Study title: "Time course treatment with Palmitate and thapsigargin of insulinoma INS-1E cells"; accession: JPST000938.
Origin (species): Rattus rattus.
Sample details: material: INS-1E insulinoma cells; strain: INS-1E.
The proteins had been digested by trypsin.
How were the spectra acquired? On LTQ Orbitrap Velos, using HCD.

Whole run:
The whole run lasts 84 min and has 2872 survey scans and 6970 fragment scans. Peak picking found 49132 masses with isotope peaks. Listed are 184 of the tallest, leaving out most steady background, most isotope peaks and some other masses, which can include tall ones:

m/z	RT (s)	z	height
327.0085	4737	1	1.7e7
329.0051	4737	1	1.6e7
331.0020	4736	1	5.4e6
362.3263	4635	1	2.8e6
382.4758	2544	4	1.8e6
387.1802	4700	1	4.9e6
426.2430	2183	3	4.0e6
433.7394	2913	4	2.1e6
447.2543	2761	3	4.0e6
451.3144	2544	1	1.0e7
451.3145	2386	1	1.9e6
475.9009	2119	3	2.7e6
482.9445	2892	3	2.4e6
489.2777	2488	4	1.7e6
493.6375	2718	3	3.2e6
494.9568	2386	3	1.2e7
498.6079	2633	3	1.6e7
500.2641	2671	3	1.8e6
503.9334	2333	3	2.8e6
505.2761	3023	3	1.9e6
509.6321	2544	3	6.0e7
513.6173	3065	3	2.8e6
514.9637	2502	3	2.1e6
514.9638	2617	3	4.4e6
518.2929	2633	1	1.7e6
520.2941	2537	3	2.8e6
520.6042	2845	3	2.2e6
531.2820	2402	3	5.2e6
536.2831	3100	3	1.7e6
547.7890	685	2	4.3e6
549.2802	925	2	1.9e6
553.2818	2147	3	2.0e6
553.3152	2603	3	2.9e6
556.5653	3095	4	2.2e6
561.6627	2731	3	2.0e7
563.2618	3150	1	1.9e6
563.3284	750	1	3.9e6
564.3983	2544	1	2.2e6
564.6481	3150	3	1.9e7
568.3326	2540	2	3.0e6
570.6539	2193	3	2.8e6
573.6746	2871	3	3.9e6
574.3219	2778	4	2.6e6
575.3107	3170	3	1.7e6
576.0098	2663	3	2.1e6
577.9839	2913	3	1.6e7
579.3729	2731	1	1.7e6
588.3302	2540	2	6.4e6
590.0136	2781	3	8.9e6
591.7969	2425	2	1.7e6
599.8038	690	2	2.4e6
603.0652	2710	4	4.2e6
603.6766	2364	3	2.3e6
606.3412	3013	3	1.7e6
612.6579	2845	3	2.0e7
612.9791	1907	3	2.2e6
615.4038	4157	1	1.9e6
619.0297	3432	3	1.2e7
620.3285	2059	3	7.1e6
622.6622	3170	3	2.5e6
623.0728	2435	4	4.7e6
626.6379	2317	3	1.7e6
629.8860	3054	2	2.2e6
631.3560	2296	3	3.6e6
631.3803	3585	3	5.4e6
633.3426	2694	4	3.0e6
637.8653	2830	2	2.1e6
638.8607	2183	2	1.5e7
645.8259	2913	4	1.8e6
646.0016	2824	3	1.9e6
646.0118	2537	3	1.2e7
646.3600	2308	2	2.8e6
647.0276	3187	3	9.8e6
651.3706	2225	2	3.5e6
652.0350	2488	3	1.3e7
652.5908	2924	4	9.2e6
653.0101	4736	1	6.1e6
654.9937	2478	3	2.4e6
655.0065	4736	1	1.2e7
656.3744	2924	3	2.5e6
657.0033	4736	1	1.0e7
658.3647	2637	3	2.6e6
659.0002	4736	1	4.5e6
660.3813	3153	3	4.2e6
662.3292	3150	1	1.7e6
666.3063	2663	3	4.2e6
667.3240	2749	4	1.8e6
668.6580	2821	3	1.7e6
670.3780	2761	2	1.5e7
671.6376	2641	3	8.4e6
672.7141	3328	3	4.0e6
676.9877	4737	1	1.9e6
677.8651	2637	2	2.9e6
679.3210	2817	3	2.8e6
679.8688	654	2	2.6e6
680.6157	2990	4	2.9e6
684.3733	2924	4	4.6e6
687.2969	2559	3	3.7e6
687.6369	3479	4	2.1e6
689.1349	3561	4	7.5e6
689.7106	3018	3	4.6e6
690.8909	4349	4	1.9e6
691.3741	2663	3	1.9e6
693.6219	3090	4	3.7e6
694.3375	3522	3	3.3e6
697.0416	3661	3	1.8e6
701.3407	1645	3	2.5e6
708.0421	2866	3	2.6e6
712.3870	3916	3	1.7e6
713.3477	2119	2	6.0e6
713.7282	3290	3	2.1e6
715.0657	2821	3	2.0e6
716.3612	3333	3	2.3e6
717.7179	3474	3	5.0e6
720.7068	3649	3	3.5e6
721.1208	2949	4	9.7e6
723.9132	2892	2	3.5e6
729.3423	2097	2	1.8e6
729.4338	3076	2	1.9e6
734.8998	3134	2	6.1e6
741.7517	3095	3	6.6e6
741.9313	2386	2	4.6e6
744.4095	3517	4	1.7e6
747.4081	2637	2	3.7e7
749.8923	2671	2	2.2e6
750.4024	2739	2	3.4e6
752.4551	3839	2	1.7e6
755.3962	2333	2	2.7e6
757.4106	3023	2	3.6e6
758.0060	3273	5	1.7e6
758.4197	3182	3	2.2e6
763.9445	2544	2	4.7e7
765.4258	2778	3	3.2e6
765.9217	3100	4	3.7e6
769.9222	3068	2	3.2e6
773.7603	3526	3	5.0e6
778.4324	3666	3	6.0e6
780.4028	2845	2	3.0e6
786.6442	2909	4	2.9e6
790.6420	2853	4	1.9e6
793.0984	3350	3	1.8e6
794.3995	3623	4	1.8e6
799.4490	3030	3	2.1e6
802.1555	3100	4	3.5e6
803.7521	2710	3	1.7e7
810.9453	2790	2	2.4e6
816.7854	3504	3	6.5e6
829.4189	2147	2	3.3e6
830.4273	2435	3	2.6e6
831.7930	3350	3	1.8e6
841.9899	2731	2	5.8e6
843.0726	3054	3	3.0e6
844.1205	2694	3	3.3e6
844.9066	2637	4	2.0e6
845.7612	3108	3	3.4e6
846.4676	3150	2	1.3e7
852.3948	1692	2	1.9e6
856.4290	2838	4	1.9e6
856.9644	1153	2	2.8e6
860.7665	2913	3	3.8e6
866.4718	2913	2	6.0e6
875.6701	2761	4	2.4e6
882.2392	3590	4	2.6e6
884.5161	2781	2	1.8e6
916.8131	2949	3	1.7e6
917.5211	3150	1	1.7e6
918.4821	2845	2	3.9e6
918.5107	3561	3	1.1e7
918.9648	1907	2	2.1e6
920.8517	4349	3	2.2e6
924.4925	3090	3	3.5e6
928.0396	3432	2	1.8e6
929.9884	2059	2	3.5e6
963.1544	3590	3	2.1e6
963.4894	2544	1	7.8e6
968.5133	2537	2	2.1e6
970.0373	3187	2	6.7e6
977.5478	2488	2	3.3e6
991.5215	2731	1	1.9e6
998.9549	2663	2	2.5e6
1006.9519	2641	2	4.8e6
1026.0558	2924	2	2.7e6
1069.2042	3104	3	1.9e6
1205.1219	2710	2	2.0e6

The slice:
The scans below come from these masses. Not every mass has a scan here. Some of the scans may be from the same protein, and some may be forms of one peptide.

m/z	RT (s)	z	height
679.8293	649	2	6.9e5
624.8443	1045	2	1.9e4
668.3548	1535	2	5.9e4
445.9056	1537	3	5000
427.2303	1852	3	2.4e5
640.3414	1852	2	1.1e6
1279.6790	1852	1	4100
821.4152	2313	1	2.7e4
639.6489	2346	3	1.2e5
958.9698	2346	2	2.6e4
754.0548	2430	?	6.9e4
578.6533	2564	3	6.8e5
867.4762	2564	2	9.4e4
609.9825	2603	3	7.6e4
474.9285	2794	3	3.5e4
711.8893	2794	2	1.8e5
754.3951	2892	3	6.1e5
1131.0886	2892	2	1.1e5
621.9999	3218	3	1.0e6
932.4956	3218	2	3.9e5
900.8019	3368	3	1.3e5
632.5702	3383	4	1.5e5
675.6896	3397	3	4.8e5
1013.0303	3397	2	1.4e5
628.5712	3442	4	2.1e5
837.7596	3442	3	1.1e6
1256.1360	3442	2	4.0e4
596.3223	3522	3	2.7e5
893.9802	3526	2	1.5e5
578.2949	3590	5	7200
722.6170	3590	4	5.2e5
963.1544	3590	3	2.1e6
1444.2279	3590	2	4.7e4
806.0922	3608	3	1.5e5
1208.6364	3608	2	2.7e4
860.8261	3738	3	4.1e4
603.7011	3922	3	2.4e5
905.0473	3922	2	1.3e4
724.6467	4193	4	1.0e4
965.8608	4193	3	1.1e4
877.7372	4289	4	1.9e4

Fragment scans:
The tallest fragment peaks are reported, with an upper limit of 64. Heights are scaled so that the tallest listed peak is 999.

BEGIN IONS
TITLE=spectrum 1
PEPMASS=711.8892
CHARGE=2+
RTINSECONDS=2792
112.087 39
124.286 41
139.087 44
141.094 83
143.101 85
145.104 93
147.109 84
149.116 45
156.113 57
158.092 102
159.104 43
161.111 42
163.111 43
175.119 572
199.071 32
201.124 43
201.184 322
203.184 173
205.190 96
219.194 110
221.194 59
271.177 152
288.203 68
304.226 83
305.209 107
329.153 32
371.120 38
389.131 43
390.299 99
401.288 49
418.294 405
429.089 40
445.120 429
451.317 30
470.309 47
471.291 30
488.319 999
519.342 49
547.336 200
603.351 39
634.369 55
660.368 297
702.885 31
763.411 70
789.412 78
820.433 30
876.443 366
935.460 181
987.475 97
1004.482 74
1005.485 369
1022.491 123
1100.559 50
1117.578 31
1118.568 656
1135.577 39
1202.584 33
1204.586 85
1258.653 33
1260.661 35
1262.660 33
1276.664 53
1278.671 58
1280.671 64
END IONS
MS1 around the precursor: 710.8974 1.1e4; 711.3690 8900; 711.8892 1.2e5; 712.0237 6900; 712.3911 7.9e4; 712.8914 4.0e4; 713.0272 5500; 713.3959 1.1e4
Possible identities:
1) (itraq8)-LESEGDSLLR (confidence 99%)
Source protein: Protein transport protein Sec31A (Sec31a, Q9Z2Q1, Rattus norvegicus)
Fragment matches: 488.319 -> y4 | 175.119 -> y1 | 418.294 -> b1 | 1005.485 -> y9 | 876.443 -> y8 | 660.368 -> y6 | 547.336 -> b2 | 935.460 -> b6 | 271.177 -> y2-NH3 | 1022.491 -> b7 | 305.209 -> intact tag | 158.092 -> y1-NH3 | 390.299 -> a1 | 987.475 -> y9-H2O | 789.412 -> y7 | 1004.482 -> b7-H2O | 763.411 -> b4 | 288.203 -> y2 | 634.369 -> b3 | 401.288 -> y3 | 519.342 -> a2 | 470.309 -> y4-H2O | 201.124 -> internal-SL | 389.131 -> internal-SEGD | 1135.577 -> b8 | 112.087 -> R-NH3 immonium | 603.351 -> y5 | 702.885 -> p-H2O 2+ | 1117.578 -> b8-H2O | 471.291 -> y4-NH3 | 820.433 -> b5

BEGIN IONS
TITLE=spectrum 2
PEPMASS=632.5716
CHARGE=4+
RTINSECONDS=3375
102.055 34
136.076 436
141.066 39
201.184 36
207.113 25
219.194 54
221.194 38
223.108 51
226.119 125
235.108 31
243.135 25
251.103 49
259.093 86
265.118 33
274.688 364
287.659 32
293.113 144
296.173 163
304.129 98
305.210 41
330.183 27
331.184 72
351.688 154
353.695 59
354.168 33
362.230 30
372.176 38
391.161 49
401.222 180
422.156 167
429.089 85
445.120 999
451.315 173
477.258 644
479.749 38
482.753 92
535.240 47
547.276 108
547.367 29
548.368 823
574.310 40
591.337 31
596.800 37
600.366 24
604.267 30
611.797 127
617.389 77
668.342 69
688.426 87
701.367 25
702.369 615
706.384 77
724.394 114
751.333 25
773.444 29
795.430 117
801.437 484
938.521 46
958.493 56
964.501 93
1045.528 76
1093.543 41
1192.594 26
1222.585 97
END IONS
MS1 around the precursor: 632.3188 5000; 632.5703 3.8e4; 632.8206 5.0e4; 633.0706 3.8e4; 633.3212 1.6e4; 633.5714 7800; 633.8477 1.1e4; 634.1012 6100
Possible identities:
1) (itraq8)-GDPQVYEELFSYAC(cam)P(ox)K(itraq8) (confidence 35%)
2) something else (confidence 65%)
Source protein: Eukaryotic translation initiation factor 3 subunit L (Eif3l, A0A8I5ZLD0, Rattus norvegicus), if the peptide is right
Fragment matches: 477.258 -> b2 | 702.369 -> b4 | 801.437 -> b5 | 136.076 -> Y immonium | 451.315 -> y1 | 422.156 -> internal-YEE | 795.430 -> y4 | 724.394 -> y3 | 1222.585 -> b8 | 964.501 -> b6 | 706.384 -> y3-H2O | 1045.528 -> y6 | 958.493 -> y5 | 535.240 -> internal-YEEL | 305.210 -> intact tag | 1093.543 -> b7 | 574.310 -> b3 | 372.176 -> internal-EEL | 479.749 -> y5 2+ | 596.800 -> y7 2+ | 102.055 -> E immonium | 354.168 -> internal-EEL-H2O | 362.230 -> b1 | 773.444 -> a5 | 1192.594 -> y7

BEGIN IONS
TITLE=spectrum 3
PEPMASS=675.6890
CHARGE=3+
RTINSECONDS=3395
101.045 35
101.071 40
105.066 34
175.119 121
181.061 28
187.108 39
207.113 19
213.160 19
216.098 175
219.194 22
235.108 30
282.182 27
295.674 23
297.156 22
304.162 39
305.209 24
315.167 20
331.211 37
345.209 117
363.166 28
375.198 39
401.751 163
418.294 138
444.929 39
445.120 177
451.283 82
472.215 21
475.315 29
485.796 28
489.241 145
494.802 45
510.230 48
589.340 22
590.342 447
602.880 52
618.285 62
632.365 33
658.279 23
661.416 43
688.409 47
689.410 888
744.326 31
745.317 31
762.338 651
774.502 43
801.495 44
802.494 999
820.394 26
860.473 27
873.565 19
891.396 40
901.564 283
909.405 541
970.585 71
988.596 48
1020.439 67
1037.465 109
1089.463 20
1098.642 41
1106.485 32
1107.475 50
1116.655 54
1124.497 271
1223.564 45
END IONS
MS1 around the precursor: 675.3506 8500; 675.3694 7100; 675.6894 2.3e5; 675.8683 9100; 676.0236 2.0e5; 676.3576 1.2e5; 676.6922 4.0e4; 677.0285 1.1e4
Possible identities:
1) (itraq8)-IGDVLVSQFSGENAER (confidence 99%)
Source protein: A-kinase anchor protein 13 (Akap13, F1M3G7, Rattus norvegicus)
Fragment matches: 802.494 -> b5 | 689.410 -> b4 | 762.338 -> y7 | 909.405 -> y8 | 590.342 -> b3 | 901.564 -> b6 | 1124.497 -> y10 | 216.098 -> internal-SQ | 489.241 -> y4 | 418.294 -> b1 | 175.119 -> y1 | 1037.465 -> y9 | 970.585 -> b7-H2O | 1020.439 -> y9-NH3 | 618.285 -> y5 | 1116.655 -> b8 | 1107.475 -> y10-NH3 | 510.230 -> y9-H2O 2+ | 988.596 -> b7 | 1223.564 -> y11 | 661.416 -> a4 | 774.502 -> a5 | 1098.642 -> b8-H2O | 101.071 -> Q immonium | 891.396 -> y8-H2O | 304.162 -> y2 | 375.198 -> y3 | 187.108 -> internal-VS | 1106.485 -> y10-H2O | 744.326 -> y7-H2O | 745.317 -> y7-NH3 | 235.108 -> internal-FS | 475.315 -> b2 | 363.166 -> internal-SQF | 305.209 -> intact tag | 658.279 -> y6-NH3 | 297.156 -> internal-VSQ-H2O | 472.215 -> y4-NH3 | 315.167 -> internal-VSQ | 213.160 -> internal-VL | 873.565 -> a6 | 207.113 -> internal-FS-CO

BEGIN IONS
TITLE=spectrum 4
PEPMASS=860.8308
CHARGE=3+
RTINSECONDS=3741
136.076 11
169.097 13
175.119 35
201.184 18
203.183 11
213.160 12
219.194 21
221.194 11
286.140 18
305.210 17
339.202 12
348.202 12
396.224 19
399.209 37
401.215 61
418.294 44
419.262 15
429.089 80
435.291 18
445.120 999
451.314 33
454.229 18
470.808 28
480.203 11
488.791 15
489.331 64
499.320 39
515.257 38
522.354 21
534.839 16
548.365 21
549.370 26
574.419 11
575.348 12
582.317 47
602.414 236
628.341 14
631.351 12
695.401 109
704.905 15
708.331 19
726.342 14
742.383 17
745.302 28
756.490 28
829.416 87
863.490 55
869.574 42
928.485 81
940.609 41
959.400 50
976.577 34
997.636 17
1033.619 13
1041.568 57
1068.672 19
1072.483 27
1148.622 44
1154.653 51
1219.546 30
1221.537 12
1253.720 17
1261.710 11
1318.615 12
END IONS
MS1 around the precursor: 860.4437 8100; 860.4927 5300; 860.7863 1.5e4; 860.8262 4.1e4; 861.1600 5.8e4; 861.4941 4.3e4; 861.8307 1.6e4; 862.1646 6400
Possible identities:
1) (itraq8)-IAIPGLAGAGNSVLLVSNLNPER as its M+1 isotope (confidence 90%)
Source protein: Polypyrimidine tract-binding protein 1 (Ptbp1, Q00438, Rattus norvegicus)
Fragment matches: 602.414 -> b3 | 829.416 -> y7 | 928.485 -> y8 | 489.331 -> b2 | 401.215 -> y3 | 1041.568 -> y9 | 1154.653 -> y10 | 418.294 -> b1 | 869.574 -> b6 | 940.609 -> b7 | 515.257 -> y4 | 175.119 -> y1 | 756.490 -> b5 | 1068.672 -> b9 | 396.224 -> internal-PGLAG | 454.229 -> internal-LNPE | 742.383 -> y6 | 997.636 -> b8 | 1253.720 -> y11 | 305.210 -> intact tag | 628.341 -> y5 | 339.202 -> internal-AIPG | 574.419 -> a3

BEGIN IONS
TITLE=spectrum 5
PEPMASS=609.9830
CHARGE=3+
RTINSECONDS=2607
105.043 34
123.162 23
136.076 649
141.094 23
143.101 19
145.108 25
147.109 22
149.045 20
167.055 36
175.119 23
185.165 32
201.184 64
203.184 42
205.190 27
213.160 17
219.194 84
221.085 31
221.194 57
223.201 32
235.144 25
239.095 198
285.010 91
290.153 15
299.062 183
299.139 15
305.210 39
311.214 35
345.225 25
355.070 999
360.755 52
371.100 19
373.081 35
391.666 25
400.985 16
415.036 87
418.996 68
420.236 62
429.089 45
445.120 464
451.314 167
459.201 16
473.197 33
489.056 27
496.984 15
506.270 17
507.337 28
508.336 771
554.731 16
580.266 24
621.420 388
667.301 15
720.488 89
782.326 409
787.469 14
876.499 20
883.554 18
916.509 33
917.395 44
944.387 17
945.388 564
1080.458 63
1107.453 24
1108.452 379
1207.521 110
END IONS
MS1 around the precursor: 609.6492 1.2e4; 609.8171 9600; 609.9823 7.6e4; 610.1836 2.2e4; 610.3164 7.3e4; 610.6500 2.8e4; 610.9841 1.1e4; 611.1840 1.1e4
Possible identities:
1) (itraq8)-DC(cam)SDYYVLGK(itraq8) (confidence 99%)
Source protein: Fibrinogen-like 2 (Fgl2, A6K5C1, Rattus norvegicus)
Fragment matches: 508.336 -> y2 | 136.076 -> Y immonium | 945.388 -> b5 | 782.326 -> b4 | 621.420 -> y3 | 1108.452 -> b6 | 451.314 -> y1 | 1207.521 -> b7 | 720.488 -> y4 | 1080.458 -> a6 | 420.236 -> b1 | 917.395 -> a5 | 305.210 -> intact tag | 311.214 -> y3 2+ | 185.165 -> internal-VL-CO | 580.266 -> b2 | 883.554 -> y5 | 213.160 -> internal-VL | 667.301 -> b3

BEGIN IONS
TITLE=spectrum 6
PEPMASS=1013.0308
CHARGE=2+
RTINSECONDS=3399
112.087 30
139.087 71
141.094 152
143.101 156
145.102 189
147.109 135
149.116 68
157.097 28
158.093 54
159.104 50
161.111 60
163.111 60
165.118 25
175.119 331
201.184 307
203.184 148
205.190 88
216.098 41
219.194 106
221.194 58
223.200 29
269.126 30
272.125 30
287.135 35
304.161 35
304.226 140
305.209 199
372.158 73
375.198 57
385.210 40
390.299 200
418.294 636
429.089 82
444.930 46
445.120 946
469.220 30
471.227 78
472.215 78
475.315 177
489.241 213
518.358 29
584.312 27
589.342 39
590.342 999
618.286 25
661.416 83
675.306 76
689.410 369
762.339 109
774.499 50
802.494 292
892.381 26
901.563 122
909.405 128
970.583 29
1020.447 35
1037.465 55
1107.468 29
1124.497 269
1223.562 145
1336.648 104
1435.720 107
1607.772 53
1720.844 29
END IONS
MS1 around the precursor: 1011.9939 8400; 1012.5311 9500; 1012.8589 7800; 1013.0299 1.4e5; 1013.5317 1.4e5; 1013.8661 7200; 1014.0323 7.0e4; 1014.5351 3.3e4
The same neutral mass as scan 3, at another charge and at about the same time. The peaks in common include scan 3's y3, y4, y5, y7, y8, y9, y10 and y11.
Possible identities:
1) (itraq8)-IGDVLVSQFSGENAER (confidence 99%)
Source protein: A-kinase anchor protein 13 (Akap13, F1M3G7, Rattus norvegicus)
Fragment matches: 590.342 -> b3 | 418.294 -> b1 | 689.410 -> b4 | 175.119 -> y1 | 802.494 -> b5 | 1124.497 -> y10 | 489.241 -> y4 | 390.299 -> a1 | 305.209 -> intact tag | 475.315 -> b2 | 1223.562 -> y11 | 909.405 -> y8 | 901.563 -> b6 | 762.339 -> y7 | 1435.720 -> y13 | 1336.648 -> y12 | 661.416 -> a4 | 471.227 -> y4-H2O | 472.215 -> y4-NH3 | 675.306 -> y6 | 375.198 -> y3 | 1037.465 -> y9 | 158.093 -> y1-NH3 | 1607.772 -> y15 | 774.499 -> a5 | 216.098 -> internal-SQ | 385.210 -> internal-GDVL | 304.161 -> y2 | 287.135 -> y2-NH3 | 1020.447 -> y9-NH3 | 112.087 -> R-NH3 immonium | 272.125 -> internal-GDV | 970.583 -> b7-H2O | 1107.468 -> y10-NH3 | 892.381 -> y8-NH3 | 618.286 -> y5

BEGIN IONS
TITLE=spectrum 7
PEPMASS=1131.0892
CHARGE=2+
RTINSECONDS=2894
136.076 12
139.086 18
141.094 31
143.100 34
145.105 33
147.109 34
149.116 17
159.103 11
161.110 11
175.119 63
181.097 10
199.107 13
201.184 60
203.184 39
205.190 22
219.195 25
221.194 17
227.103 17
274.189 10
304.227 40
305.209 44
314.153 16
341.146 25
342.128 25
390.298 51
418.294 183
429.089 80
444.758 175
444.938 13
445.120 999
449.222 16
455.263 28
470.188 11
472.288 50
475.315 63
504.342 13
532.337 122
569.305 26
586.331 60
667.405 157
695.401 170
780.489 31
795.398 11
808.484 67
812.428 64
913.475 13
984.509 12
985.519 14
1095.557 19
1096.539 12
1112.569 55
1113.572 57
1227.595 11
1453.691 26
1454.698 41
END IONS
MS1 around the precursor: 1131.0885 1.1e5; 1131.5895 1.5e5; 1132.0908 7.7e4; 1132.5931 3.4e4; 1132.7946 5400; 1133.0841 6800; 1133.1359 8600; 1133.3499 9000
Possible identities:
1) (itraq8)-LGGYLPEDQATPENPTVR (confidence 99%)
Source protein: DnaJ heat shock protein family (Hsp40) member C13 (Dnajc13, A0A8I6AFJ7, Rattus norvegicus)
Fragment matches: 418.294 -> b1 | 695.401 -> b4 | 667.405 -> a4 | 532.337 -> b3 | 808.484 -> b5 | 812.428 -> y7 | 475.315 -> b2 | 175.119 -> y1 | 586.331 -> y5 | 1113.572 -> y10 isotope | 1112.569 -> y10 | 390.298 -> a1 | 472.288 -> y4 | 305.209 -> intact tag | 1454.698 -> y13 isotope | 780.489 -> a5 | 455.263 -> y4-NH3 | 569.305 -> y5-NH3 | 1453.691 -> y13 | 341.146 -> internal-PEN | 342.128 -> internal-PED | 985.519 -> y9 isotope | 913.475 -> y8 | 504.342 -> a3 | 984.509 -> y9 | 136.076 -> Y immonium | 470.188 -> internal-PEDQ | 795.398 -> y7-NH3 | 1227.595 -> y11 | 274.189 -> y2

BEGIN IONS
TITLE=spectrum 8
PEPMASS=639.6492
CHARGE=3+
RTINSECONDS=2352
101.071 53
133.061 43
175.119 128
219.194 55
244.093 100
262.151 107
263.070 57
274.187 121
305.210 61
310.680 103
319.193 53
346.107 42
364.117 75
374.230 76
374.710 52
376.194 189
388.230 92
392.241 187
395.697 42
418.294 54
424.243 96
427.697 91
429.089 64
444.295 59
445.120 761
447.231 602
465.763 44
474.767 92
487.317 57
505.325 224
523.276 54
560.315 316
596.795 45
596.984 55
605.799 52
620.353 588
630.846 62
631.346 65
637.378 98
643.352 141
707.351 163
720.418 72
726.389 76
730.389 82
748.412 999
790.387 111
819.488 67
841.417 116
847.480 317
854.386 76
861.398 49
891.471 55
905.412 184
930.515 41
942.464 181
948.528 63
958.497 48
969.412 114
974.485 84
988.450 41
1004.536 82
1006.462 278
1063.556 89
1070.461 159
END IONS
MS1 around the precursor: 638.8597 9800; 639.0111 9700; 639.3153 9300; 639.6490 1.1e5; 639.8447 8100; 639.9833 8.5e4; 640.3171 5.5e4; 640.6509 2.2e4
Possible identities:
1) (itraq8)-SLDQVTDM(ox)M(ox)IANSR (confidence 99%)
Source protein: Par-6 (Partitioning defective 6) homolog beta (C. elegans) (Predicted) (Pard6b, A6JXM9, Rattus norvegicus)
Fragment matches: 748.412 -> b4 | 447.231 -> y4 | 620.353 -> b3 | 847.480 -> b5 | 560.315 -> y5 | 1006.462 -> y9-CH4SO | 505.325 -> b2 | 376.194 -> y3 | 392.241 -> b1 | 905.412 -> y8-CH4SO | 707.351 -> y6 | 1070.461 -> y9 | 643.352 -> y6-CH4SO | 175.119 -> y1 | 969.412 -> y8 | 790.387 -> y7-CH4SO | 262.151 -> y2 | 244.093 -> internal-DQ | 427.697 -> y7 2+ | 1063.556 -> b7 | 854.386 -> y7 | 364.117 -> internal-TDM(ox) | 720.418 -> a4 | 819.488 -> a5 | 948.528 -> b6 | 305.210 -> intact tag | 263.070 -> internal-DM(ox) | 487.317 -> b2-H2O | 101.071 -> Q immonium | 346.107 -> internal-TDM(ox)-H2O | 395.697 -> y7-CH4SO 2+ | 930.515 -> b6-H2O

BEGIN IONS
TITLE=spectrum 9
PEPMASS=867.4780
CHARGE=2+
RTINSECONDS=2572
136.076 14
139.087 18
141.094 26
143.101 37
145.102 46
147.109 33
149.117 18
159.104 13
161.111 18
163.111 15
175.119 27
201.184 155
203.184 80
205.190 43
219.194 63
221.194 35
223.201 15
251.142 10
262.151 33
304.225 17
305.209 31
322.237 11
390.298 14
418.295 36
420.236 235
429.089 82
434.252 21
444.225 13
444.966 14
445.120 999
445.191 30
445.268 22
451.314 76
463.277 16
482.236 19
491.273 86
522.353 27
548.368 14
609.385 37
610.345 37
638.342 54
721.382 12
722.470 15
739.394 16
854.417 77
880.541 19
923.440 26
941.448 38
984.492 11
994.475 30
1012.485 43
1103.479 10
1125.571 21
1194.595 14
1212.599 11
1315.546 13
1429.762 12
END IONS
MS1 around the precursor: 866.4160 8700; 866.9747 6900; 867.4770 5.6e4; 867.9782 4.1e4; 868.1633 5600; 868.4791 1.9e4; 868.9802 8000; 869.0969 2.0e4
Possible identities:
1) (itraq8)-DAFTDSALSAK(itraq8) (confidence 99%)
Source protein: Ataxin 2 (Atxn2, A0A8I5ZRB2, Rattus norvegicus)
Fragment matches: 420.236 -> b1 | 491.273 -> b2 | 854.417 -> b5 | 451.314 -> y1 | 638.342 -> b3 | 1012.485 -> b7 | 941.448 -> b6 | 609.385 -> y3 | 610.345 -> a3 | 305.209 -> intact tag | 994.475 -> b7-H2O | 522.353 -> y2 | 923.440 -> b6-H2O | 1125.571 -> b8 | 880.541 -> y6 | 463.277 -> a2 | 739.394 -> b4 | 722.470 -> y4 | 1194.595 -> b9-H2O | 721.382 -> b4-H2O | 984.492 -> a7 | 1212.599 -> b9

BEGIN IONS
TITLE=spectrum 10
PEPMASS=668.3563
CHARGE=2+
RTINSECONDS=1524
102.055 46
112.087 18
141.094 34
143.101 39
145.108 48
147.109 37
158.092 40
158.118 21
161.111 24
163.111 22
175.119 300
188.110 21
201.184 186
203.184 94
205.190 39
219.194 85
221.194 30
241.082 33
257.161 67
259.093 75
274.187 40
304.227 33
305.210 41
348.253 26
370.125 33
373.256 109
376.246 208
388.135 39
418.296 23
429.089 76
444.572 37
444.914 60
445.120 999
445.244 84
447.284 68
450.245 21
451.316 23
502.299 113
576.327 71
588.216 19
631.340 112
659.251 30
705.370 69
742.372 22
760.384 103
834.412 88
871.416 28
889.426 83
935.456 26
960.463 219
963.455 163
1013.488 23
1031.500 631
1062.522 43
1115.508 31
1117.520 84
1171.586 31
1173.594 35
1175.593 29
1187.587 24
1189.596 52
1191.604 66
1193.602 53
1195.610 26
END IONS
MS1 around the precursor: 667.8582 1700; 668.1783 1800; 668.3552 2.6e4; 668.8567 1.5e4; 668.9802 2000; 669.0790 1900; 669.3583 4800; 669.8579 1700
Possible identities:
1) (itraq8)-AAEEEEVVR (confidence 99%)
Source protein: Diacylglycerol kinase (Dgkz, A0A8I6GM44, Rattus norvegicus)
Fragment matches: 175.119 -> y1 | 960.463 -> y8 | 376.246 -> b1 | 963.455 -> b6 | 502.299 -> y4 | 631.340 -> y5 | 373.256 -> y3 | 760.384 -> y6 | 834.412 -> b5 | 889.426 -> y7 | 576.327 -> b3 | 705.370 -> b4 | 447.284 -> b2 | 257.161 -> y2-NH3 | 102.055 -> E immonium | 1062.522 -> b7 | 305.210 -> intact tag | 158.092 -> y1-NH3 | 274.187 -> y2 | 388.135 -> internal-EEE | 370.125 -> internal-EEE-H2O | 871.416 -> y7-H2O | 935.456 -> a6 | 348.253 -> a1 | 742.372 -> y6-H2O | 112.087 -> R-NH3 immonium

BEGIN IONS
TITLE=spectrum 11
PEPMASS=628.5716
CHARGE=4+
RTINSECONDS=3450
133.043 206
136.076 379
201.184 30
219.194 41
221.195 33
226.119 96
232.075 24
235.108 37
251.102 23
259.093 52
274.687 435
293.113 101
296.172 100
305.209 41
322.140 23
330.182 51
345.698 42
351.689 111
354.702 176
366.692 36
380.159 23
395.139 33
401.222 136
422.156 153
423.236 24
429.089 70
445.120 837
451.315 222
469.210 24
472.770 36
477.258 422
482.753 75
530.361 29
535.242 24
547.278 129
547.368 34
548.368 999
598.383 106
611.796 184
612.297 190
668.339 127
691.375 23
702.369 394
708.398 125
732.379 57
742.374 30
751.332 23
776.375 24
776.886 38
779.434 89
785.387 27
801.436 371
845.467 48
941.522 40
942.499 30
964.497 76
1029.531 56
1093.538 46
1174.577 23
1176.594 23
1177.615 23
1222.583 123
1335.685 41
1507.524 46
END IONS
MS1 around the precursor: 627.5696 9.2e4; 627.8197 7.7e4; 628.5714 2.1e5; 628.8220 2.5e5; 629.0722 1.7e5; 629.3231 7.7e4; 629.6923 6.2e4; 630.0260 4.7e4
Possible identities:
1) (itraq8)-GDPQVYEELFSYAC(cam)PK(itraq8) (confidence 99%)
Source protein: Eukaryotic translation initiation factor 3 subunit L (Eif3l, A0A8I5ZLD0, Rattus norvegicus)
Fragment matches: 548.368 -> y2 | 274.687 -> y2 2+ | 477.258 -> b2 | 702.369 -> b4 | 136.076 -> Y immonium | 801.436 -> b5 | 451.315 -> y1 | 133.043 -> C(cam) immonium | 354.702 -> y3 2+ | 422.156 -> internal-YEE | 708.398 -> y3 | 1222.583 -> b8 | 293.113 -> internal-YE | 226.119 -> internal-PQ | 779.434 -> y4 | 964.497 -> b6 | 1029.531 -> y6 | 259.093 -> internal-EE | 1093.538 -> b7 | 305.209 -> intact tag | 235.108 -> internal-FS | 395.139 -> internal-YAC(cam) | 942.499 -> y5 | 530.361 -> y2-H2O | 232.075 -> internal-AC(cam) | 535.242 -> internal-YEEL | 469.210 -> internal-FSYA | 1176.594 -> y7 | 251.102 -> internal-SY | 1177.615 -> y7 isotope | 691.375 -> y3-NH3 | 322.140 -> internal-SYA

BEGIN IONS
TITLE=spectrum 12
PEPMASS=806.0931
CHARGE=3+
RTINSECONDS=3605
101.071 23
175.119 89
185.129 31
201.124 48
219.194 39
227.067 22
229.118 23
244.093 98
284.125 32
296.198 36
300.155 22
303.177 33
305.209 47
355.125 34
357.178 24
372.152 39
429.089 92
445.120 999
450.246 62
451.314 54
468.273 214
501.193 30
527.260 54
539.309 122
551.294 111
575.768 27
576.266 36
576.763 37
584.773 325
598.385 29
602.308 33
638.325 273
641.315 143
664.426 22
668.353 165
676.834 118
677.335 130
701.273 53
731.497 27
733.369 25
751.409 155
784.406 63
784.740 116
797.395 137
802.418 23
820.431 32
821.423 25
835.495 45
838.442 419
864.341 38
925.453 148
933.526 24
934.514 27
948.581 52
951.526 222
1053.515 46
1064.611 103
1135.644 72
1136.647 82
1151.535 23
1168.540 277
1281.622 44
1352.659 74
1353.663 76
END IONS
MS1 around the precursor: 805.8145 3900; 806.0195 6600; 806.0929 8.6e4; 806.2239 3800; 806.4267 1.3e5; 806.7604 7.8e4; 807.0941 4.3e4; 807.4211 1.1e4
Possible identities:
1) (itraq8)-YAEEQQDLALLSISTFQR (confidence 99%)
Source protein: AP-3 complex subunit beta (Ap3b1, A0ABK0LIE5, Rattus norvegicus)
Fragment matches: 838.442 -> y7 | 1168.540 -> b7 | 638.325 -> y5 | 951.526 -> y8 | 468.273 -> b1 | 668.353 -> b3 | 751.409 -> y6 | 925.453 -> b5 | 797.395 -> b4 | 539.309 -> b2 | 551.294 -> y4 | 1064.611 -> y9 | 244.093 -> internal-QD | 175.119 -> y1 | 1136.647 -> y10 isotope | 1353.663 -> b9 isotope | 1352.659 -> b9 | 1135.644 -> y10 | 450.246 -> y3 | 201.124 -> internal-LS | 305.209 -> intact tag | 1053.515 -> b6 | 1281.622 -> b8 | 372.152 -> internal-QQD | 303.177 -> y2 | 820.431 -> y7-H2O | 185.129 -> internal-LA | 501.193 -> internal-EQQD | 821.423 -> y7-NH3 | 357.178 -> internal-QDL | 101.071 -> Q immonium | 229.118 -> internal-DL | 300.155 -> internal-DLA

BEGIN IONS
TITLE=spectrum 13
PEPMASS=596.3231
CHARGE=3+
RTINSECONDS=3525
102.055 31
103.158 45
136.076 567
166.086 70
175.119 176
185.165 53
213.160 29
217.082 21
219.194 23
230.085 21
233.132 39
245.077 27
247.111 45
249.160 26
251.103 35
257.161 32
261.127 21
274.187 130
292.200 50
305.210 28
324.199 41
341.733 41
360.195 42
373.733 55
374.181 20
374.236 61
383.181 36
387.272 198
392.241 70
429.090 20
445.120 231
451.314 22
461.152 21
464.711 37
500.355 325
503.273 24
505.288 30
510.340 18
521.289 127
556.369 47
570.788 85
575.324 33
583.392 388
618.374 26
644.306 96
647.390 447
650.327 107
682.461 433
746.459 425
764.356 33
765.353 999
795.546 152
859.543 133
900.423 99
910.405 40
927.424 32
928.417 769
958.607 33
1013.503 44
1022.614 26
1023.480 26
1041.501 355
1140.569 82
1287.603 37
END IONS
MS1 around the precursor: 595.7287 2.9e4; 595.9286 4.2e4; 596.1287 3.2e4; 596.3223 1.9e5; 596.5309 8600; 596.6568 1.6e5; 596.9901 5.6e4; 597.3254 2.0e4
Possible identities:
1) (itraq8)-SEEDYLVM(ox)IIVR (confidence 99%)
Source protein: RNA-binding protein 15 (Rbm15, M0R3Z8, Rattus norvegicus)
Fragment matches: 765.353 -> b4 | 928.417 -> b5 | 136.076 -> Y immonium | 647.390 -> y5 | 682.461 -> y6-CH4SO | 746.459 -> y6 | 583.392 -> y5-CH4SO | 1041.501 -> b6 | 500.355 -> y4 | 387.272 -> y3 | 175.119 -> y1 | 795.546 -> y7-CH4SO | 859.543 -> y7 | 274.187 -> y2 | 521.289 -> b2 | 650.327 -> b3 | 900.423 -> a5 | 1140.569 -> b7 | 392.241 -> b1 | 373.733 -> y6 2+ | 185.165 -> internal-LV-CO | 292.200 -> y5-CH4SO 2+ | 247.111 -> internal-VM(ox) | 1013.503 -> a6 | 360.195 -> internal-LVM(ox) | 341.733 -> y6-CH4SO 2+ | 324.199 -> y5 2+ | 910.405 -> b5-H2O | 233.132 -> internal-M(ox)I-CO | 1287.603 -> b8 | 958.607 -> y8-CH4SO | 257.161 -> y2-NH3 | 102.055 -> E immonium | 213.160 -> internal-LV | 305.210 -> intact tag | 245.077 -> internal-ED | 1023.480 -> b6-H2O | 1022.614 -> y8 | 503.273 -> b2-H2O | 217.082 -> internal-ED-CO | 261.127 -> internal-M(ox)I

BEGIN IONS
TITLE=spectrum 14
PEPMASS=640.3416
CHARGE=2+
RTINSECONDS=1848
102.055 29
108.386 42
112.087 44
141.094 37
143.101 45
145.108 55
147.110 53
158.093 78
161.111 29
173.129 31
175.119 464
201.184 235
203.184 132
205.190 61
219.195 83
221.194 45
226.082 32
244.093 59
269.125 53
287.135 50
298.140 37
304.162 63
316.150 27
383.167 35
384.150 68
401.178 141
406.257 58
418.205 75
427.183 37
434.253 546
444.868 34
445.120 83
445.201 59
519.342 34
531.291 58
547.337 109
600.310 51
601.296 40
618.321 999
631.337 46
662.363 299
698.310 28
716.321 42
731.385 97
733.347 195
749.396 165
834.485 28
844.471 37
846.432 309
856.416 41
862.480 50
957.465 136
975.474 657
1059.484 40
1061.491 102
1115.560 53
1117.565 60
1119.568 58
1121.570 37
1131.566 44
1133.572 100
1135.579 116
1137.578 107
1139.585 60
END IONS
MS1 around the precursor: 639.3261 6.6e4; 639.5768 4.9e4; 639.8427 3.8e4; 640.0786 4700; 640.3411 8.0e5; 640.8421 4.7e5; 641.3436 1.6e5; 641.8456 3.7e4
Possible identities:
1) (itraq8)-EIDSLNER (confidence 99%)
Source protein: WD repeat-containing protein 37 (Wdr37, A0ABK0LE87, Rattus norvegicus)
Fragment matches: 618.321 -> y5 | 434.253 -> b1 | 175.119 -> y1 | 846.432 -> y7 | 662.363 -> b3 | 733.347 -> y6 | 749.396 -> b4 | 401.178 -> y3-NH3 | 547.337 -> b2 | 731.385 -> b4-H2O | 158.093 -> y1-NH3 | 418.205 -> y3 | 304.162 -> y2 | 244.093 -> internal-NE | 406.257 -> a1 | 531.291 -> y4 | 600.310 -> y5-H2O | 862.480 -> b5 | 287.135 -> y2-NH3 | 631.337 -> p-H2O 2+ | 112.087 -> R-NH3 immonium | 716.321 -> y6-NH3 | 601.296 -> y5-NH3 | 844.471 -> b5-H2O | 298.140 -> internal-IDS-H2O | 519.342 -> a2 | 226.082 -> internal-NE-H2O | 102.055 -> E immonium | 834.485 -> a5 | 316.150 -> internal-IDS

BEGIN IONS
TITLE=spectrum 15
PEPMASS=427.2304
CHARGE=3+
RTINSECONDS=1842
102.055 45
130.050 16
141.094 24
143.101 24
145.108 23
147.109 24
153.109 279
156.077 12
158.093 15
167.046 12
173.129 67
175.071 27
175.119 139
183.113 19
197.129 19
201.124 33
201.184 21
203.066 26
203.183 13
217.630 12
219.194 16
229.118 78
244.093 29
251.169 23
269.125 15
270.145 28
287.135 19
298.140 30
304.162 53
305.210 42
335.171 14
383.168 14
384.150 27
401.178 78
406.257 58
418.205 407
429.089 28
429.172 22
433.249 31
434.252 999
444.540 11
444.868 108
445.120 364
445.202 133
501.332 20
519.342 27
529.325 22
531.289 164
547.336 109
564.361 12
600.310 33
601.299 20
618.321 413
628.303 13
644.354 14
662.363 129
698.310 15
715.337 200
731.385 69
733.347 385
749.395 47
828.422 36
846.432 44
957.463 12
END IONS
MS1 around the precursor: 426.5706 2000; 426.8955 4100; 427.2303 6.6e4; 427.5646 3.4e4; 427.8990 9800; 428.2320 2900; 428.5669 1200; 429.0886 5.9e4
Same neutral mass as scan 14, at another charge and at about the same time. The peaks in common include scan 14's b4, y1, y2, y3, y4, y5, y6 and y7.
Possible identities:
1) (itraq8)-EIDSLNER (confidence 99%)
Source protein: WD repeat-containing protein 37 (Wdr37, A0ABK0LE87, Rattus norvegicus)
Fragment matches: 434.252 -> b1 | 618.321 -> y5 | 418.205 -> y3 | 733.347 -> y6 | 715.337 -> y6-H2O | 531.289 -> y4 | 175.119 -> y1 | 662.363 -> b3 | 547.336 -> b2 | 229.118 -> internal-ID | 401.178 -> y3-NH3 | 731.385 -> b4-H2O | 173.129 -> internal-SL-CO | 406.257 -> a1 | 304.162 -> y2 | 749.395 -> b4 | 102.055 -> E immonium | 846.432 -> y7 | 305.210 -> intact tag | 828.422 -> y7-H2O | 201.124 -> internal-SL | 600.310 -> y5-H2O | 244.093 -> internal-NE | 519.342 -> a2 | 175.071 -> internal-DS-CO | 203.066 -> internal-DS | 529.325 -> b2-H2O | 601.299 -> y5-NH3 | 183.113 -> internal-SL-H2O | 287.135 -> y2-NH3 | 158.093 -> y1-NH3 | 644.354 -> b3-H2O

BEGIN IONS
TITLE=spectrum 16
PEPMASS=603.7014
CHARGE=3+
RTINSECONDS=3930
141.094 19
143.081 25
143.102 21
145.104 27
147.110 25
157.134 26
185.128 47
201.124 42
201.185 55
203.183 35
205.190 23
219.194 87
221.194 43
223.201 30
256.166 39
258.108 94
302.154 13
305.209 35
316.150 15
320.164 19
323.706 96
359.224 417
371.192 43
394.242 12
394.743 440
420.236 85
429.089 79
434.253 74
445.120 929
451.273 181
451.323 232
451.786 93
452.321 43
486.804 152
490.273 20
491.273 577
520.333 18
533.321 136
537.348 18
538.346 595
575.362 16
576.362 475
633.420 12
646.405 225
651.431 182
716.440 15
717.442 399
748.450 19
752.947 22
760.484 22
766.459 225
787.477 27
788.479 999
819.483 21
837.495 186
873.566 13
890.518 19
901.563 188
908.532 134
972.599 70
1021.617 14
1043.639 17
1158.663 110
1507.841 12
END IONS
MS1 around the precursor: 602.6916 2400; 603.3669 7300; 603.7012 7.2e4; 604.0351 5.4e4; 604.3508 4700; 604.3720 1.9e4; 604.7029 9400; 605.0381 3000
Possible identities:
1) (itraq8)-DILAAIAADLSK(itraq8) (confidence 99%)
Source protein: Aldehyde dehydrogenase family 3 member A2 (Aldh3a2, P30839, Rattus norvegicus)
Fragment matches: 788.479 -> b5 | 538.346 -> y2 | 717.442 -> b4 | 646.405 -> b3 | 766.459 -> y4 | 901.563 -> b6 | 837.495 -> y5 | 651.431 -> y3 | 533.321 -> b2 | 908.532 -> y6 | 1158.663 -> b9 | 258.108 -> internal-AAD | 420.236 -> b1 | 972.599 -> b7 | 185.128 -> internal-LA | 371.192 -> internal-IAAD | 201.124 -> internal-LS | 256.166 -> internal-LAA | 305.209 -> intact tag | 157.134 -> internal-LA-CO | 143.081 -> internal-AA | 760.484 -> a5 | 819.483 -> y5-H2O | 748.450 -> y4-H2O | 890.518 -> y6-H2O | 520.333 -> y2-H2O | 1043.639 -> b8 | 316.150 -> internal-DLS | 1021.617 -> y7 | 873.566 -> a6 | 633.420 -> y3-H2O

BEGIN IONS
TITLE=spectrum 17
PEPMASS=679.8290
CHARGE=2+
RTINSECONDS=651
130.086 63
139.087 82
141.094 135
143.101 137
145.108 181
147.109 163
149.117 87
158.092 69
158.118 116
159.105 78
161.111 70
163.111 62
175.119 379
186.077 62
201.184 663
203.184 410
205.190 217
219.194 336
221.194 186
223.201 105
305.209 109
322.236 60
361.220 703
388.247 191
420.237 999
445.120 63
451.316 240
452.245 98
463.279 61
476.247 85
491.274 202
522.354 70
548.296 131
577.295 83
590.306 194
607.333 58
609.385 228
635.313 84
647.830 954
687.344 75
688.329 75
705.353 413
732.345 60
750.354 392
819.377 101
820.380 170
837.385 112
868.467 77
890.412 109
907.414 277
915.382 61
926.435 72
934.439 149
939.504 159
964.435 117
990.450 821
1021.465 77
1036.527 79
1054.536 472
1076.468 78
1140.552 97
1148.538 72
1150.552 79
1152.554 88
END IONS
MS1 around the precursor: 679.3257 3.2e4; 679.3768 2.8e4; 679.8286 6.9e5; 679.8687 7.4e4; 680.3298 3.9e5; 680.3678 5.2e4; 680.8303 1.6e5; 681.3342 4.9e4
Possible identities:
1) (itraq8)-M(ox)SDQTDSVR (confidence 99%)
Source protein: B-TFIID TATA-box binding protein associated factor 1 (Btaf1, F1LW16, Rattus norvegicus)
Fragment matches: 647.830 -> p-CH4SO 2+ | 361.220 -> y3 | 705.353 -> y6 | 175.119 -> y1 | 907.414 -> y8 | 590.306 -> b3-CH4SO | 820.380 -> y7 | 934.439 -> b6-CH4SO | 305.209 -> intact tag | 452.245 -> b1 | 476.247 -> y4 | 577.295 -> y5 | 1021.465 -> b7-CH4SO | 687.344 -> y6-H2O | 688.329 -> y6-NH3 | 158.092 -> y1-NH3
Apparently also in the isolation window: (itraq8)-DAGSDSAK(itraq8), 2+, precursor 679.87. Ions: 451.316 -> y1 | 491.274 -> b2 | 522.354 -> y2 | 548.296 -> b3 | 609.385 -> y3 | 750.354 -> b5 | 837.385 -> b6 | 868.467 -> y6 | 939.504 -> y7

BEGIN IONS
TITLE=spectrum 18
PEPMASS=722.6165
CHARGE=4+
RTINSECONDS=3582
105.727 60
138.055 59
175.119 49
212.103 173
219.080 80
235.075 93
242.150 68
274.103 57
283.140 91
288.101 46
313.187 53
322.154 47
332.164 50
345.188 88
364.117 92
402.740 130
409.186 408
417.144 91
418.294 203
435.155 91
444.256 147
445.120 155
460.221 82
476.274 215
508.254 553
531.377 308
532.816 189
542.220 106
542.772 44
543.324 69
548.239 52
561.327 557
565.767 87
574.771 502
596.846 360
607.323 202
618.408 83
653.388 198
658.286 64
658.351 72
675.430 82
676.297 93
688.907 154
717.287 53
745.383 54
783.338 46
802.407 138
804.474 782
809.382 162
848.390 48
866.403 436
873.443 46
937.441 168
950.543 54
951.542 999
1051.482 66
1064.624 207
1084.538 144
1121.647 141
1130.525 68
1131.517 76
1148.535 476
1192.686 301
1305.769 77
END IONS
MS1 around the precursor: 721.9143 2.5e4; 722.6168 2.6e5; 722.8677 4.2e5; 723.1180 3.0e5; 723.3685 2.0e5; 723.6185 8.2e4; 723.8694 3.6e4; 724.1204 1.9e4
Possible identities:
1) (itraq8)-LISGEFIGALAM(ox)SEPNAGSDVVSM(ox)R (confidence 99%)
Source protein: Isovaleryl-CoA dehydrogenase, mitochondrial (Ivd, P12007, Rattus norvegicus)
Fragment matches: 951.542 -> b6 | 804.474 -> b5 | 508.254 -> y4 | 574.771 -> y11 2+ | 1148.535 -> y11 | 866.403 -> y8 | 409.186 -> y3 | 531.377 -> b2 | 1192.686 -> b9 | 1064.624 -> b7 | 418.294 -> b1 | 607.323 -> y5 | 212.103 -> internal-PN | 937.441 -> y9 | 809.382 -> y7 | 444.256 -> y4-CH4SO | 1084.538 -> y11-CH4SO | 1121.647 -> b8 | 802.407 -> y8-CH4SO | 542.220 -> internal-PNAGSD | 235.075 -> internal-M(ox)S | 364.117 -> internal-M(ox)SE | 283.140 -> internal-PNA | 435.155 -> internal-AM(ox)SE | 345.188 -> y3-CH4SO | 565.767 -> y11-H2O 2+ | 618.408 -> b3 | 460.221 -> y9-H2O 2+ | 675.430 -> b4 | 219.080 -> internal-AM(ox) | 1305.769 -> b10 | 1131.517 -> y11-NH3 | 658.351 -> y6-CH4SO | 543.324 -> y5-CH4SO | 242.150 -> internal-IGA | 1130.525 -> y11-H2O | 1051.482 -> y10 | 274.103 -> internal-SGE | 745.383 -> y7-CH4SO | 313.187 -> internal-GALA | 332.164 -> internal-LAM(ox) | 175.119 -> y1 | 848.390 -> y16 2+ | 322.154 -> y2 | 783.338 -> y15-NH3 2+ | 873.443 -> y9-CH4SO | 542.772 -> y11-CH4SO 2+

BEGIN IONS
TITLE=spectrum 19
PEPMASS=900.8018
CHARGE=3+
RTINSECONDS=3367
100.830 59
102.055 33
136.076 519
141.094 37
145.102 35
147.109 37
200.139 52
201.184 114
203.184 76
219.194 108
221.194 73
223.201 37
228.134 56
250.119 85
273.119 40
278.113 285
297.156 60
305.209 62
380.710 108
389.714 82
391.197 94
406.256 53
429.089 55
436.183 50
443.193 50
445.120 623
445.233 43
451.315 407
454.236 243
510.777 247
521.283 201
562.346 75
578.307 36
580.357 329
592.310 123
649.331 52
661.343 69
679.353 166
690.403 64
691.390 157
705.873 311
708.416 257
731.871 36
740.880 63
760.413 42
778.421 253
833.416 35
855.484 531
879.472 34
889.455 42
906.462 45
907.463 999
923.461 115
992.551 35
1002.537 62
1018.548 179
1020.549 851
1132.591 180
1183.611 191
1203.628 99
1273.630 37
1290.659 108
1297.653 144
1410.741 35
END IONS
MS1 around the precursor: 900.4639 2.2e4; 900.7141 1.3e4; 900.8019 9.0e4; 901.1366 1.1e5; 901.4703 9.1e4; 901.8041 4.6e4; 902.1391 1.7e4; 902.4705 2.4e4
Possible identities:
1) (itraq8)-TDGTVEIYNLSANYFQEK(itraq8) (confidence 99%)
Source protein: U3 small nucleolar RNA-associated protein 4 homolog (Utp4, Q5I0C9, Rattus norvegicus)
Fragment matches: 907.463 -> b6 | 1020.549 -> b7 | 855.484 -> y4 | 136.076 -> Y immonium | 451.315 -> y1 | 580.357 -> y2 | 278.113 -> internal-YN | 708.416 -> y3 | 778.421 -> b5 | 521.283 -> b2 | 1183.611 -> b8 | 1132.591 -> y6 | 1018.548 -> y5 | 679.353 -> b4 | 691.390 -> y3-NH3 | 1297.653 -> b9 | 1290.659 -> y8 | 1203.628 -> y7 | 391.197 -> internal-IYN | 250.119 -> internal-YN-CO | 562.346 -> y2-H2O | 661.343 -> b4-H2O | 690.403 -> y3-H2O | 1002.537 -> b7-H2O | 305.209 -> intact tag | 228.134 -> internal-NL | 406.256 -> b1 | 200.139 -> internal-NL-CO | 436.183 -> internal-SANY | 760.413 -> b5-H2O | 889.455 -> b6-H2O | 273.119 -> internal-SAN | 1273.630 -> y8-NH3 | 578.307 -> b3 | 1410.741 -> b10 | 992.551 -> a7 | 879.472 -> a6 | 102.055 -> E immonium

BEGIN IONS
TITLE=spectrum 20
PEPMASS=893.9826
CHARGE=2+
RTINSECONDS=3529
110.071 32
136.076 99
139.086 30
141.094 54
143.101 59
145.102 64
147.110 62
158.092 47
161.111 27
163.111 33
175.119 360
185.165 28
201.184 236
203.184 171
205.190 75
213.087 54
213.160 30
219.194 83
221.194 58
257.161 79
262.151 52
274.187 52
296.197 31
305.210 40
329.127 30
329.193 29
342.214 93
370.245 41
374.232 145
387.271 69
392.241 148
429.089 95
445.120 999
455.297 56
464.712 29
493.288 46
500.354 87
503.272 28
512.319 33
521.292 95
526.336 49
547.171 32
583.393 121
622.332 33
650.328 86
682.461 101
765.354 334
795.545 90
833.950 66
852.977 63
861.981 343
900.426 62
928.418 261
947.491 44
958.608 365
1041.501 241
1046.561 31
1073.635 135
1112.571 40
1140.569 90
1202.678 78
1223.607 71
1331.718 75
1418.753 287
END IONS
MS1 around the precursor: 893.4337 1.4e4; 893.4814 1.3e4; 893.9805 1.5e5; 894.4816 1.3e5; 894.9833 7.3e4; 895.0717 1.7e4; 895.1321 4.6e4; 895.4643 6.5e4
The same neutral mass as scan 13, in a different charge state and at about the same time. Shared peaks include that scan's b4, b5, b6, b7, y1, y2, y3 and y4.
Possible identities:
1) (itraq8)-SEEDYLVM(ox)IIVR (confidence 99%)
Source protein: RNA-binding protein 15 (Rbm15, M0R3Z8, Rattus norvegicus)
Fragment matches: 958.608 -> y8-CH4SO | 175.119 -> y1 | 861.981 -> p-CH4SO 2+ | 765.354 -> b4 | 928.418 -> b5 | 1041.501 -> b6 | 392.241 -> b1 | 1073.635 -> y9-CH4SO | 583.393 -> y5-CH4SO | 682.461 -> y6-CH4SO | 136.076 -> Y immonium | 521.292 -> b2 | 795.545 -> y7-CH4SO | 1140.569 -> b7 | 500.354 -> y4 | 650.328 -> b3 | 257.161 -> y2-NH3 | 1202.678 -> y10-CH4SO | 1331.718 -> y11-CH4SO | 1223.607 -> b8-CH4SO | 387.271 -> y3 | 900.426 -> a5 | 274.187 -> y2 | 158.092 -> y1-NH3 | 493.288 -> a2 | 370.245 -> y3-NH3 | 305.210 -> intact tag | 1112.571 -> a7 | 622.332 -> a3 | 503.272 -> b2-H2O

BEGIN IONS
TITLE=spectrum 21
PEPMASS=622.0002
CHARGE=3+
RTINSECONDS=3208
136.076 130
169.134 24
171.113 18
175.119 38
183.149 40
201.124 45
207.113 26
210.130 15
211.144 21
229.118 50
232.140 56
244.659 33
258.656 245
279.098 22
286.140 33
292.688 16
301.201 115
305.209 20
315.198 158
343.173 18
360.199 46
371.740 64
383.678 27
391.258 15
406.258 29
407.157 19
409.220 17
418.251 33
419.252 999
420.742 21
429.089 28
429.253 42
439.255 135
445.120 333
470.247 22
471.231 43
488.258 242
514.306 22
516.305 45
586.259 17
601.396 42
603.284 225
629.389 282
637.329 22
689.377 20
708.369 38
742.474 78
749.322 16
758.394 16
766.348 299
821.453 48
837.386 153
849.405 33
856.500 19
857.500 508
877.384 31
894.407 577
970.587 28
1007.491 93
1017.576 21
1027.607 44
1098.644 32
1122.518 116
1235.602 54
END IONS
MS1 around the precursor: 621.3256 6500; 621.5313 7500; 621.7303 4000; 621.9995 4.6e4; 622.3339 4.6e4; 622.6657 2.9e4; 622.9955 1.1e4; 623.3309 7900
Possible identities:
1) (itraq8)-NPLLDLGAYDQQGR (confidence 99%)
Source protein: Nuclear pore membrane glycoprotein 210 (Nup210, P11654, Rattus norvegicus)
Fragment matches: 419.252 -> b1 | 894.407 -> y8 | 857.500 -> b5 | 766.348 -> y6 | 629.389 -> b3 | 488.258 -> y4 | 603.284 -> y5 | 837.386 -> y7 | 439.255 -> internal-PLLD | 136.076 -> Y immonium | 1122.518 -> y10 | 1007.491 -> y9 | 742.474 -> b4 | 232.140 -> y2 | 1235.602 -> y11 | 229.118 -> internal-LD | 360.199 -> y3 | 201.124 -> internal-LD-CO | 516.305 -> b2 | 1027.607 -> b7 | 471.231 -> y4-NH3 | 601.396 -> a3 | 183.149 -> internal-PL-CO | 175.119 -> y1 | 286.140 -> internal-DLG | 1098.644 -> b8 | 877.384 -> y8-NH3 | 970.587 -> b6 | 383.678 -> y6 2+ | 279.098 -> internal-YD | 470.247 -> y4-H2O | 211.144 -> internal-PL | 305.209 -> intact tag | 407.157 -> internal-YDQ | 171.113 -> internal-LG | 343.173 -> y3-NH3 | 586.259 -> y5-NH3 | 749.322 -> y6-NH3 | 391.258 -> a1

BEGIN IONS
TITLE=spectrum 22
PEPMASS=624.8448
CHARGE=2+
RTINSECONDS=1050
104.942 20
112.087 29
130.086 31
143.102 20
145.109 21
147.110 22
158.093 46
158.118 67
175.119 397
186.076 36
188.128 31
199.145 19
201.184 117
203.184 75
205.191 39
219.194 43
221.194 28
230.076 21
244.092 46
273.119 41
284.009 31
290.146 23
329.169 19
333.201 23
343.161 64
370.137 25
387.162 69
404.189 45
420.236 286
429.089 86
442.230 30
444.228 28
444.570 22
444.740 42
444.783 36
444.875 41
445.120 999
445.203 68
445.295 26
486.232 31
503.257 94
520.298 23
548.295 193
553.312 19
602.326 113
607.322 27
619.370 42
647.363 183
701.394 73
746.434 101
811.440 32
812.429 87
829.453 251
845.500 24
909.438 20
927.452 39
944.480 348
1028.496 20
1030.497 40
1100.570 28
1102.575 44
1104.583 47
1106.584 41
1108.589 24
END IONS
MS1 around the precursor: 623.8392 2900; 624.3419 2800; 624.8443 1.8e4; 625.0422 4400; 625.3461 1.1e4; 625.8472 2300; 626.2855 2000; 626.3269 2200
Possible identities:
1) (itraq8)-DQVVVNDR (confidence 99%)
Source protein: Tissue alpha-L-fucosidase (Fuca1, P17164, Rattus norvegicus)
Fragment matches: 175.119 -> y1 | 420.236 -> b1 | 829.453 -> y7 | 548.295 -> b2 | 647.363 -> b3 | 602.326 -> y5 | 746.434 -> b4 | 503.257 -> y4 | 812.429 -> y7-NH3 | 701.394 -> y6 | 387.162 -> y3-NH3 | 158.093 -> y1-NH3 | 404.189 -> y3 | 619.370 -> a3 | 273.119 -> y2-NH3 | 811.440 -> y7-H2O | 486.232 -> y4-NH3 | 112.087 -> R-NH3 immonium | 845.500 -> b5 | 290.146 -> y2 | 520.298 -> a2 | 230.076 -> internal-ND | 199.145 -> internal-VV

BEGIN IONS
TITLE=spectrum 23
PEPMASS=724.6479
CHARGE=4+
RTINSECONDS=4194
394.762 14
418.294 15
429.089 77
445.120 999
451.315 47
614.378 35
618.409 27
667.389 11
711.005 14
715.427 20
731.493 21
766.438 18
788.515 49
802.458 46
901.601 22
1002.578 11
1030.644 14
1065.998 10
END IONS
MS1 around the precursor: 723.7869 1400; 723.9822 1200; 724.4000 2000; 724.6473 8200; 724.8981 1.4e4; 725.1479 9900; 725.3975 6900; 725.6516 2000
Possible identities:
1) (itraq8)-ISLLGLEEESEIFESISTYK(itraq8) (confidence 99%)
Source protein: Sulfate transporter (Slc26a2, O70531, Rattus norvegicus)
Fragment matches: 788.515 -> b5 | 451.315 -> y1 | 802.458 -> y4 | 614.378 -> y2 | 618.409 -> b3 | 901.601 -> b6 | 731.493 -> b4 | 715.427 -> y3 | 418.294 -> b1 | 1030.644 -> b7 | 1002.578 -> y6

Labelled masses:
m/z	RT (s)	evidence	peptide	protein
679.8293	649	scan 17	(itraq8)-M(ox)SDQTDSVR	Btaf1
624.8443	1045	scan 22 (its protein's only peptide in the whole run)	(itraq8)-DQVVVNDR	Fuca1 (rests on one peptide)
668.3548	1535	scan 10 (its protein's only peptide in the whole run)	(itraq8)-AAEEEEVVR	Dgkz (rests on one peptide)
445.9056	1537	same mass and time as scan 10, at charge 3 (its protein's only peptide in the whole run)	(itraq8)-AAEEEEVVR	Dgkz (rests on one peptide)
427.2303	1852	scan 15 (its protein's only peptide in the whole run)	(itraq8)-EIDSLNER	Wdr37 (rests on one peptide)
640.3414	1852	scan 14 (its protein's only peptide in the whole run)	(itraq8)-EIDSLNER	Wdr37 (rests on one peptide)
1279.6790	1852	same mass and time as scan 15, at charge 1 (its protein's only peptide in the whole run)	(itraq8)-EIDSLNER	Wdr37 (rests on one peptide)
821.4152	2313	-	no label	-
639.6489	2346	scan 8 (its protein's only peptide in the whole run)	(itraq8)-SLDQVTDM(ox)M(ox)IANSR	Pard6b (rests on one peptide)
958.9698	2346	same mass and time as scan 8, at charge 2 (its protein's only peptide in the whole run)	(itraq8)-SLDQVTDM(ox)M(ox)IANSR	Pard6b (rests on one peptide)
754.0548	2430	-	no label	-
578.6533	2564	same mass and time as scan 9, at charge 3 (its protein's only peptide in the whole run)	(itraq8)-DAFTDSALSAK(itraq8)	Atxn2 (rests on one peptide)
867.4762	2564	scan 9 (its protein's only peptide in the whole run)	(itraq8)-DAFTDSALSAK(itraq8)	Atxn2 (rests on one peptide)
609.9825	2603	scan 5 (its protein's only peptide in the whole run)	(itraq8)-DC(cam)SDYYVLGK(itraq8)	Fgl2 (rests on one peptide)
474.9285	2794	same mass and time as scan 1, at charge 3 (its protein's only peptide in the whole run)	(itraq8)-LESEGDSLLR	Sec31a (rests on one peptide)
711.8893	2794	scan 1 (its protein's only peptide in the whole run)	(itraq8)-LESEGDSLLR	Sec31a (rests on one peptide)
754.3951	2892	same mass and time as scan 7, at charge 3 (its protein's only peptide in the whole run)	(itraq8)-LGGYLPEDQATPENPTVR	Dnajc13 (rests on one peptide)
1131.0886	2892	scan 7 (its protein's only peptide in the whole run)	(itraq8)-LGGYLPEDQATPENPTVR	Dnajc13 (rests on one peptide)
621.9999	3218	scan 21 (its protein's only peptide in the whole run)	(itraq8)-NPLLDLGAYDQQGR	Nup210 (rests on one peptide)
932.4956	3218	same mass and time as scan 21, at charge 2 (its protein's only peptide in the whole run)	(itraq8)-NPLLDLGAYDQQGR	Nup210 (rests on one peptide)
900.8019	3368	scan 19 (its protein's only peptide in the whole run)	(itraq8)-TDGTVEIYNLSANYFQEK(itraq8)	Utp4 (rests on one peptide)
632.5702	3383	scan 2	(itraq8)-GDPQVYEELFSYAC(cam)P(ox)K(itraq8) (only a guess)	Eif3l, if the peptide is right
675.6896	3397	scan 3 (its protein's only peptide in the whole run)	(itraq8)-IGDVLVSQFSGENAER	Akap13 (rests on one peptide)
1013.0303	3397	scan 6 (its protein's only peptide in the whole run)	(itraq8)-IGDVLVSQFSGENAER	Akap13 (rests on one peptide)
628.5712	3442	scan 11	(itraq8)-GDPQVYEELFSYAC(cam)PK(itraq8)	Eif3l
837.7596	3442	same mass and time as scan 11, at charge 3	(itraq8)-GDPQVYEELFSYAC(cam)PK(itraq8)	Eif3l
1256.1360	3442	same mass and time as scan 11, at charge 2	(itraq8)-GDPQVYEELFSYAC(cam)PK(itraq8)	Eif3l
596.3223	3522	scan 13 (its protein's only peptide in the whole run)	(itraq8)-SEEDYLVM(ox)IIVR	Rbm15 (rests on one peptide)
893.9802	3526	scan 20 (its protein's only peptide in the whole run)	(itraq8)-SEEDYLVM(ox)IIVR	Rbm15 (rests on one peptide)
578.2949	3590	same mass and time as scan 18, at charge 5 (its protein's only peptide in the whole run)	(itraq8)-LISGEFIGALAM(ox)SEPNAGSDVVSM(ox)R	Ivd (rests on one peptide)
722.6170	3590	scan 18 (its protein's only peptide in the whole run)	(itraq8)-LISGEFIGALAM(ox)SEPNAGSDVVSM(ox)R	Ivd (rests on one peptide)
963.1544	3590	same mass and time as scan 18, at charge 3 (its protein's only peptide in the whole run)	(itraq8)-LISGEFIGALAM(ox)SEPNAGSDVVSM(ox)R	Ivd (rests on one peptide)
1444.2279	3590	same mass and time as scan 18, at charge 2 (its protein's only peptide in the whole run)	(itraq8)-LISGEFIGALAM(ox)SEPNAGSDVVSM(ox)R	Ivd (rests on one peptide)
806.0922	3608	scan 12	(itraq8)-YAEEQQDLALLSISTFQR	Ap3b1
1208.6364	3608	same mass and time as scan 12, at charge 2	(itraq8)-YAEEQQDLALLSISTFQR	Ap3b1
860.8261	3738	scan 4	(itraq8)-IAIPGLAGAGNSVLLVSNLNPER as its M+1 isotope	Ptbp1
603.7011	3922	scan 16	(itraq8)-DILAAIAADLSK(itraq8)	Aldh3a2
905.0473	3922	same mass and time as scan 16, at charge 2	(itraq8)-DILAAIAADLSK(itraq8)	Aldh3a2
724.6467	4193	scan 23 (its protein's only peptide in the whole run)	(itraq8)-ISLLGLEEESEIFESISTYK(itraq8)	Slc26a2 (rests on one peptide)
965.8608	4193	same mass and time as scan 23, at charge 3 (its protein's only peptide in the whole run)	(itraq8)-ISLLGLEEESEIFESISTYK(itraq8)	Slc26a2 (rests on one peptide)
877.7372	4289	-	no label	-